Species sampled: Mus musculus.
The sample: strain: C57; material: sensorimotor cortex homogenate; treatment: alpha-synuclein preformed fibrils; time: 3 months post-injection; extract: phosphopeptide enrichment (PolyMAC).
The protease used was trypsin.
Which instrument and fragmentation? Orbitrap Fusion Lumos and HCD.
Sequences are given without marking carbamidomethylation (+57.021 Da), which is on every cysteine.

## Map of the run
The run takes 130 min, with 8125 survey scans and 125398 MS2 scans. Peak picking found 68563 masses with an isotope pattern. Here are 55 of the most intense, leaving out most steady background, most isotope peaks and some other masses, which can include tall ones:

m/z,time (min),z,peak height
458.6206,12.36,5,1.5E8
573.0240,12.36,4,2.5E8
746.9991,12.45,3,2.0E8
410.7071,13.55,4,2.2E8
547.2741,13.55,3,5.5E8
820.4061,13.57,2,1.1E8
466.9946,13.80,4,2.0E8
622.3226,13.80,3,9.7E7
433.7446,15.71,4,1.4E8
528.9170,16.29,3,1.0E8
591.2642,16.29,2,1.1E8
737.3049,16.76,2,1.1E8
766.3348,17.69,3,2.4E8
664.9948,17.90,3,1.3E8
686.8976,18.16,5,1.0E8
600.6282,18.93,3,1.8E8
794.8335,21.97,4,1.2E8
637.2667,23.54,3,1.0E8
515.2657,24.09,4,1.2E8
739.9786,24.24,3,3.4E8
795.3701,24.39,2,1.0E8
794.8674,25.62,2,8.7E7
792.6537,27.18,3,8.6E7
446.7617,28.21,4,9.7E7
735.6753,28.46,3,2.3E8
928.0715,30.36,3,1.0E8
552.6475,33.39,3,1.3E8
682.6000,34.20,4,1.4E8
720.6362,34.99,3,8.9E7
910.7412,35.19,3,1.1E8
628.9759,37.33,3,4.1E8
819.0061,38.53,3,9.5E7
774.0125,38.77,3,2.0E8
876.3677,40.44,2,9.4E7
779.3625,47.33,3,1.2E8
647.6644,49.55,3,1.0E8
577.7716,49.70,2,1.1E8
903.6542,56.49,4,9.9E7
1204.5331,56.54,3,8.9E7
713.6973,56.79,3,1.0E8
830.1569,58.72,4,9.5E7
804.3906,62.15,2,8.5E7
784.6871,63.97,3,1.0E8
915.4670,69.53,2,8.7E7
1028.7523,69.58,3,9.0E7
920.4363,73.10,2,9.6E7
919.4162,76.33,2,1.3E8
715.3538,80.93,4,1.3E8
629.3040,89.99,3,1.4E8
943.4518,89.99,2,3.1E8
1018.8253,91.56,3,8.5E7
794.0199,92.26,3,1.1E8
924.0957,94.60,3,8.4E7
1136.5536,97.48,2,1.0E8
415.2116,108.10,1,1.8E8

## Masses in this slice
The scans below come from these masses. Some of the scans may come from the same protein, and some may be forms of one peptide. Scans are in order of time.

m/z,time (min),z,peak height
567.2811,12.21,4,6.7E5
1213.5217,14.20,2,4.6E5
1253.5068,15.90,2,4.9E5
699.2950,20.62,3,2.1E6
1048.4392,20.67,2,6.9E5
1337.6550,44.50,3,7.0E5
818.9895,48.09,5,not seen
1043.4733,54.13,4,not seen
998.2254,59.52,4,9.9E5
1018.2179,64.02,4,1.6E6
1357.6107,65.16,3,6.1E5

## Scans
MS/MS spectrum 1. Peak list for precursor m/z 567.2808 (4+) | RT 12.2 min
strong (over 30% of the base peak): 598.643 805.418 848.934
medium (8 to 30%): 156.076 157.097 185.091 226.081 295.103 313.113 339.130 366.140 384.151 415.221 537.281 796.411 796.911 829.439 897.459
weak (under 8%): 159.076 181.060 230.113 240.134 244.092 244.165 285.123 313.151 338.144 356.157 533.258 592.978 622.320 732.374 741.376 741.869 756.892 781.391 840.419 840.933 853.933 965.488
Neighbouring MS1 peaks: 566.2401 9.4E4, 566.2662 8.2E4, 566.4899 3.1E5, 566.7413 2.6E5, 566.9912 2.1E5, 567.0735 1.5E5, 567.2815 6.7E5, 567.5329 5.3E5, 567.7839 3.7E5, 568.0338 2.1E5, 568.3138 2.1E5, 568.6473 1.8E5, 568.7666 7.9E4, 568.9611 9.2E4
Explained peaks: y15(2+) (805.418), y16(2+) (848.934), y17(3+) (598.643), y15(3+) (537.281), internal PS-CO (157.097), b4-H2O (384.151), internal PS (185.091), y17(2+) (897.459), b3-H2O (313.113), y15-NH3(2+) (796.911), y15-H2O(2+) (796.411), y7(2+) (415.221), b2-H2O (226.081), y7 (829.439), y18(3+) (622.320), b2 (244.092), y16-NH3(2+) (840.419), internal SA (159.076), internal SAA (230.113), y4 (533.258), internal PQS (313.151), y14(2+) (756.892), internal AAP (240.134)
Suggested sequence: ENSAAPSPGRPQSASPAKEEQK (0.90)
From: Paralemmin-1 (Palm, Q9Z0P4)

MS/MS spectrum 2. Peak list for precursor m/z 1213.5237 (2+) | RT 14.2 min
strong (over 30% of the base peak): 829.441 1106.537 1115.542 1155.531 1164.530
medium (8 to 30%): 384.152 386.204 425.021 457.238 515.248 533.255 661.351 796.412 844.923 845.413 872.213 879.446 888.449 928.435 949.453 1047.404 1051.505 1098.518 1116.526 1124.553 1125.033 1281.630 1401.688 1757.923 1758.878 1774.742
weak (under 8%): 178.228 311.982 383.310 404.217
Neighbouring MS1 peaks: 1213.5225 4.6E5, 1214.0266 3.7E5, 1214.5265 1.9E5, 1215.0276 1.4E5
Explained peaks: y7 (829.441), precursor-H3PO4(2+) (1164.530), y4 (533.255), y17-H3PO4(2+) (928.435), y15-H3PO4(2+) (796.412), b4-H2O (384.152), y15(2+) (845.413), y12-H3PO4 (1281.630), y3-H2O (386.204), y4-H2O (515.248), b10-H3PO4 (949.453), y5 (661.351), y3 (404.217)
Suggested sequence: ENSAAPS(ph)PGRPQSAS(ph)PAKEEQK (0.75) or ENSAAPS(ph)PGRPQS(ph)ASPAKEEQK (0.10)
From: Paralemmin-1 (Palm, Q9Z0P4)

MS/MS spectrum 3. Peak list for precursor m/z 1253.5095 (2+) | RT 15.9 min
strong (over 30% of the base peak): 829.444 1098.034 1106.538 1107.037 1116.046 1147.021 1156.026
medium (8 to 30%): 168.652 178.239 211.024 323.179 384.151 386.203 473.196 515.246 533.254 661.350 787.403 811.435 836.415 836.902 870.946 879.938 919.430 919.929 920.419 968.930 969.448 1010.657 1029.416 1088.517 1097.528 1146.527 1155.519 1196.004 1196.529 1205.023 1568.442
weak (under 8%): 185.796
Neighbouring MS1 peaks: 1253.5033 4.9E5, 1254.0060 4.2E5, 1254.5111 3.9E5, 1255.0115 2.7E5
Explained peaks: y7 (829.444), y4 (533.254), y3-H2O (386.203), b4-H2O (384.151), y7-H2O (811.435), b5 (473.196), y5 (661.350), y4-H2O (515.246), b10-H2O (1029.416)
Suggested sequence: ENSAAPS(ph)PGRPQS(ph)AS(ph)PAKEEQK (0.40) or ENS(ph)AAPS(ph)PGRPQSAS(ph)PAKEEQK (0.10)
From: Paralemmin-1 (Palm, Q9Z0P4), if the peptide is right

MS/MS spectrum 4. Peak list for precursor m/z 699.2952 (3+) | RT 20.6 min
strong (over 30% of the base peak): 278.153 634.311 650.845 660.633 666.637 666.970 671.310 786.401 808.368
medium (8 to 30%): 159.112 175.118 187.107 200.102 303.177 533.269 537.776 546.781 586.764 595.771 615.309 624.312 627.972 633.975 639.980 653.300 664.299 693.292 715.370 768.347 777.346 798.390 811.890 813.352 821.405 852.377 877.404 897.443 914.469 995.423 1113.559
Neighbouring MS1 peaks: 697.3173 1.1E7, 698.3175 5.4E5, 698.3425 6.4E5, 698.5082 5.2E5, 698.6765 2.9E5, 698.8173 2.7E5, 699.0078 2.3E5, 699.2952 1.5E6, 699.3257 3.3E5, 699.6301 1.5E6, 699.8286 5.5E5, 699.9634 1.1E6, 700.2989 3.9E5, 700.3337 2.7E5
Explained peaks: b6-H3PO4 (671.310), y8 (808.368), precursor-H3PO4(3+) 13C (666.970), precursor-H3PO4(3+) (666.637), y2 (278.153), y12(2+) (664.299), b10-H3PO4(2+) (595.771), y12-H3PO4(2+) (615.309), b11(2+) (693.292), y9-H3PO4 (877.404)
Suggested sequence: ENRTST(ph)PVRS(ph)PGGSTMMK (0.55) or ENRTS(ph)TPVRS(ph)PGGSTMMK (0.20) or ENRT(ph)STPVRS(ph)PGGSTMMK (0.10)
From: Paralemmin-1 (Palm, Q9Z0P4)

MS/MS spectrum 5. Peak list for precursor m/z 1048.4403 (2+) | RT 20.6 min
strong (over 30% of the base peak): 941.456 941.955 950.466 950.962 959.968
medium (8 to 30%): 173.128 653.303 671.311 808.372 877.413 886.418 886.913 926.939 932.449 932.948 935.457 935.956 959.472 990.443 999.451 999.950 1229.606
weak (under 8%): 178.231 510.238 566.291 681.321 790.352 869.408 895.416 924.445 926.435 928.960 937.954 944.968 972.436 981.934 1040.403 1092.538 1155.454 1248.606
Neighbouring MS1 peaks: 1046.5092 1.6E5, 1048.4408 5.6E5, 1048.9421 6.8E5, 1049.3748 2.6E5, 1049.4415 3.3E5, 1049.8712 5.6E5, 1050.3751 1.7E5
Explained peaks: b6-H3PO4 (671.311), precursor-H3PO4(2+) 13C (999.950), y12-H3PO4 (1229.606), y8 (808.372), precursor-H3PO4(2+) (999.451), y8-H2O (790.352), y4 (510.238)
Suggested sequence: ENRTST(ph)PVRS(ph)PGGSTMMK (0.35) or ENRTS(ph)TPVRS(ph)PGGSTMMK (0.15) or ENRT(ph)STPVRS(ph)PGGSTMMK (0.10)
From: Paralemmin-1 (Palm, Q9Z0P4), if the peptide is right

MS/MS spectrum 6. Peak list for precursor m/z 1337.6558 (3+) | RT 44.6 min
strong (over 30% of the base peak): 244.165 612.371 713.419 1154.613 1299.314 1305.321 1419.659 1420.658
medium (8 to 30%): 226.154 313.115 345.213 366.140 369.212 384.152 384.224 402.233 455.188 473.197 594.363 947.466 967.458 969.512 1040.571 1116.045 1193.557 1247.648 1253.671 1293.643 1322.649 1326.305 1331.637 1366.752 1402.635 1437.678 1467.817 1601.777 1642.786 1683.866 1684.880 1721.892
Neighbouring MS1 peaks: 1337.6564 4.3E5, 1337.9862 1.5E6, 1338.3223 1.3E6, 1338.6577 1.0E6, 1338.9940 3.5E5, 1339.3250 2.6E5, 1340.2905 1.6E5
Explained peaks: y6 (612.371), y2 (244.165), b27-NH3(2+) (1420.658), y11 (1154.613), b15-H3PO4 (1419.659), y7 (713.419), b4-H2O (384.152), y4-H2O (384.224), y16 13C (1684.880), y6-H2O (594.363), b10 (967.458), y12 (1253.671), internal TPLG (369.212), y4 (402.233), y23(2+) (1247.648), y10 (1040.571), y2-H2O (226.154), y16 (1683.866), y24-NH3(2+) (1322.649), b5-H2O (455.188), b3-H2O (313.115), y3 (345.213), y13 (1366.752), precursor-H2O(3+) (1331.637), y14 (1467.817), b5 (473.197)
Suggested sequence: ENSAAPSPGRPQSAS(ph)PAKEEQKSETLVNAQQTPLGTPK (0.60) or ENSAAPSPGRPQS(ph)ASPAKEEQKSETLVNAQQTPLGTPK (0.20) or ENSAAPSPGRPQSASPAKEEQKS(ph)ETLVNAQQTPLGTPK (0.05)
From: Paralemmin-1 (Palm, Q9Z0P4)

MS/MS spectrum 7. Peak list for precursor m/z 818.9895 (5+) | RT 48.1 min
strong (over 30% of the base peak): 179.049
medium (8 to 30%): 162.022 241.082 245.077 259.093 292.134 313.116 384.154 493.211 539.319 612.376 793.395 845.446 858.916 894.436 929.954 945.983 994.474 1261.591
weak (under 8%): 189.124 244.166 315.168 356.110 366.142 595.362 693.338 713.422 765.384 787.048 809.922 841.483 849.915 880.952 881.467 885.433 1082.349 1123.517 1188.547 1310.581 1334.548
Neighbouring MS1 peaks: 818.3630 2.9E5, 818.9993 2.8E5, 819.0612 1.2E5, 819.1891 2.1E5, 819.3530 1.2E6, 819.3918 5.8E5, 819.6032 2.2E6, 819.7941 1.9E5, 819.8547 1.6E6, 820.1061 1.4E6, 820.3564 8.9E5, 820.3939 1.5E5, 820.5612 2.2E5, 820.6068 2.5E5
Explained peaks: y6 (612.376), b4-H2O (384.154), b13-H3PO4 (1261.591), b3-H2O (313.116), y2 (244.166), y8 (841.483), y7 (713.422)
Suggested sequence: ENSAAPS(ph)PGRPQSAS(ph)PAKEEQKSETLVNAQQTPLGTPK (0.25) or ENS(ph)AAPSPGRPQSAS(ph)PAKEEQKSETLVNAQQTPLGTPK (0.05) or ENSAAPS(ph)PGRPQSASPAKEEQKS(ph)ETLVNAQQTPLGTPK (0.05)
From: Paralemmin-1 (Palm, Q9Z0P4), if the peptide is right

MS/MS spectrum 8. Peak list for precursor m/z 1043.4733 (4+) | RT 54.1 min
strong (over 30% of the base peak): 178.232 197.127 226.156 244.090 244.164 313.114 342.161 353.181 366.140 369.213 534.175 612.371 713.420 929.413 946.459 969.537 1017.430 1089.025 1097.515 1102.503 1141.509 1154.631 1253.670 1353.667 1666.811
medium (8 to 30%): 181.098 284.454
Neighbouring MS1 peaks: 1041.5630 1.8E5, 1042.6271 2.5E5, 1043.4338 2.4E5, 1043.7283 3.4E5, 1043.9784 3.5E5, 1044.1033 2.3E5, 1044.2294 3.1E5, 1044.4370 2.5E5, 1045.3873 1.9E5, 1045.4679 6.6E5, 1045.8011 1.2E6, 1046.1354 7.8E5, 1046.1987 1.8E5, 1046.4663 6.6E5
Explained peaks: y6 (612.371), y2 (244.164), y11 (1154.631), b3-H2O (313.114), y7 (713.420), y9 (969.537), b2 (244.090), y12 (1253.670), internal TPLG (369.213), y2-H2O (226.156)
Suggested sequence: ENSAAPS(ph)PGRPQSAS(ph)PAKEEQKS(ph)ETLVNAQQTPLGTPK (0.10) or ENS(ph)AAPS(ph)PGRPQSAS(ph)PAKEEQKSETLVNAQQTPLGTPK (0.10) or ENSAAPS(ph)PGRPQS(ph)AS(ph)PAKEEQKSETLVNAQQTPLGTPK (0.10)
From: Paralemmin-1 (Palm, Q9Z0P4), if the peptide is right

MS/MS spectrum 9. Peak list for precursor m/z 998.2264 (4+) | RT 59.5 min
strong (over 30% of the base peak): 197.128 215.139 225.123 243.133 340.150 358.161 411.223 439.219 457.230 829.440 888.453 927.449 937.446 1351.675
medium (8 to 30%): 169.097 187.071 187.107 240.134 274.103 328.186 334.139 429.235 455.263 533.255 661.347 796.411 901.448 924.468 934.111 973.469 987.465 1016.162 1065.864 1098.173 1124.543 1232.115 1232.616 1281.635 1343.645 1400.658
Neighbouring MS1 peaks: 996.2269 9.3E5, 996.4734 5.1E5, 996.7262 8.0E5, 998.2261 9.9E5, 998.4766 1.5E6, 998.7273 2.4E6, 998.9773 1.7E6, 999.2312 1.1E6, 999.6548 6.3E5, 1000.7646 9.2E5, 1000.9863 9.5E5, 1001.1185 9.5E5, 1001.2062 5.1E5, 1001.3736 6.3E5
Explained peaks: b3-H2O (340.150), b3 (358.161), a2 (215.139), y27-H3PO4(2+) (1351.675), y7 (829.440), y17-H3PO4(2+) (888.453), b4 (457.230), b2-H2O (225.123), b4-H2O (439.219), b2 (243.133), y17(2+) (937.446), y24-H3PO4(2+) 13C (1232.616), internal IDV (328.186), y4 (533.255), y27(2+) (1400.658), y22-H3PO4(2+) (1124.543), a4 (429.235), internal APA (240.134), internal EFG (334.139), y5 (661.347), internal AP (169.097), internal GES (274.103), y15-H3PO4(2+) (796.411), y24-H3PO4(2+) (1232.115), y12-H3PO4 (1281.635), internal GE (187.071), y27(3+) (934.111), internal PAASK (455.263)
Suggested sequence: EIDVLEFGESAPAASKENSAAPSPGRPQSAS(ph)PAKEEQK (0.75) or EIDVLEFGESAPAASKENSAAPSPGRPQS(ph)ASPAKEEQK (0.15)
From: Paralemmin-1 (Palm, Q9Z0P4)

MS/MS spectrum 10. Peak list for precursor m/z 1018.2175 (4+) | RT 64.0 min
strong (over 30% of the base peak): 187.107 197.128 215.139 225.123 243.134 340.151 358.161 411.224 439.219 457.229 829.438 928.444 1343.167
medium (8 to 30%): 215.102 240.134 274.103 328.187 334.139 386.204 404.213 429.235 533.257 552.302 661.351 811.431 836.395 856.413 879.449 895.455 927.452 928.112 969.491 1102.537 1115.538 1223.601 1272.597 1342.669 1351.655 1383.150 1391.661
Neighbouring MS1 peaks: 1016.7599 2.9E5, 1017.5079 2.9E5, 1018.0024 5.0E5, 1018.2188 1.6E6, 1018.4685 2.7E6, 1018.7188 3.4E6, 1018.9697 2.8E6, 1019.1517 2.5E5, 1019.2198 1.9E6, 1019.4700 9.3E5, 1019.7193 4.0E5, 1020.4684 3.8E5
Explained peaks: b3-H2O (340.151), a2 (215.139), b3 (358.161), y17-H3PO4(2+) (928.444), b4 (457.229), b2 (243.134), y7 (829.438), b4-H2O (439.219), b2-H2O (225.123), internal DV-CO (187.107), y9-H3PO4 (969.491), a4 (429.235), y4 (533.257), y27-H3PO4(2+) (1391.661), internal IDV (328.187), internal APA (240.134), y3-H2O (386.204), internal DV (215.102), y15-H3PO4(2+) (836.395), b5-H2O (552.302), y5 (661.351), y3 (404.213), y7-H2O (811.431), internal GES (274.103), internal EFG (334.139)
Suggested sequence: EIDVLEFGESAPAASKENSAAPSPGRPQS(ph)AS(ph)PAKEEQK (0.60) or EIDVLEFGESAPAASKENSAAPS(ph)PGRPQSAS(ph)PAKEEQK (0.25)
From: Paralemmin-1 (Palm, Q9Z0P4)

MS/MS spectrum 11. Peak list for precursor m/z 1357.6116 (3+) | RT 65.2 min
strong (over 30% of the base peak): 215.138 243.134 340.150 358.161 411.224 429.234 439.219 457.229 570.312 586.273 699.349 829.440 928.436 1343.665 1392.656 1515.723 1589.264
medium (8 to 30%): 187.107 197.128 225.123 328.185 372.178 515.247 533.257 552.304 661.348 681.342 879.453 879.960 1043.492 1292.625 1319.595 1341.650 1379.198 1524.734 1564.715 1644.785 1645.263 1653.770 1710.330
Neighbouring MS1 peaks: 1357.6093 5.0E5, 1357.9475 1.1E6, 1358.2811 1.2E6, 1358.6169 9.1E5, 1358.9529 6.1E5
Explained peaks: b4 (457.229), b3 (358.161), b3-H2O (340.150), y7 (829.440), b4-H2O (439.219), b2 (243.134), a2 (215.138), a4 (429.234), b6 (699.349), b5 (570.312), y17-H3PO4(2+) (928.436), y4 (533.257), b5-H2O (552.304), internal IDV (328.185), b6-H2O (681.342), b2-H2O (225.123), y5 (661.348), y4-H2O (515.247)
Suggested sequence: EIDVLEFGESAPAASKENSAAPS(ph)PGRPQSAS(ph)PAKEEQK with an M+1 precursor (0.55) or EIDVLEFGESAPAASKENSAAPSPGRPQS(ph)AS(ph)PAKEEQK with an M+1 precursor (0.20) or EIDVLEFGESAPAASKENSAAPS(ph)PGRPQS(ph)ASPAKEEQK with an M+1 precursor (0.10)
From: Paralemmin-1 (Palm, Q9Z0P4)

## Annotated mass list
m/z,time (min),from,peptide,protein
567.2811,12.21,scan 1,ENSAAPSPGRPQSASPAKEEQK,Palm
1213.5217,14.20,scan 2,ENSAAPS(ph)PGRPQSAS(ph)PAKEEQK (site uncertain),Palm
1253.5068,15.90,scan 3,ENSAAPS(ph)PGRPQS(ph)AS(ph)PAKEEQK (only a guess),"Palm, if the peptide is right"
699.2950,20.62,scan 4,ENRTST(ph)PVRS(ph)PGGSTMMK (site uncertain),Palm
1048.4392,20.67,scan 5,ENRTST(ph)PVRS(ph)PGGSTMMK (only a guess),"Palm, if the peptide is right"
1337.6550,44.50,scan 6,ENSAAPSPGRPQSAS(ph)PAKEEQKSETLVNAQQTPLGTPK (site uncertain),Palm
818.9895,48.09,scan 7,ENSAAPS(ph)PGRPQSAS(ph)PAKEEQKSETLVNAQQTPLGTPK (only a guess),"Palm, if the peptide is right"
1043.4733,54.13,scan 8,ENSAAPS(ph)PGRPQSAS(ph)PAKEEQKS(ph)ETLVNAQQTPLGTPK (only a guess),"Palm, if the peptide is right"
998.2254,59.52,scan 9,EIDVLEFGESAPAASKENSAAPSPGRPQSAS(ph)PAKEEQK (site uncertain),Palm
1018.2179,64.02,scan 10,EIDVLEFGESAPAASKENSAAPSPGRPQS(ph)AS(ph)PAKEEQK (site uncertain),Palm
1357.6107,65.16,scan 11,EIDVLEFGESAPAASKENSAAPS(ph)PGRPQSAS(ph)PAKEEQK with an M+1 precursor (site uncertain),Palm

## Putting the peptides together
- Scans 1, 2, 4, 6, 9, 10 and 11: 4 peptides of Paralemmin-1 (Palm, Q9Z0P4). These scans cover residues 94-165 of its 383 residues. Scans 3, 5, 7 and 8 may belong here too.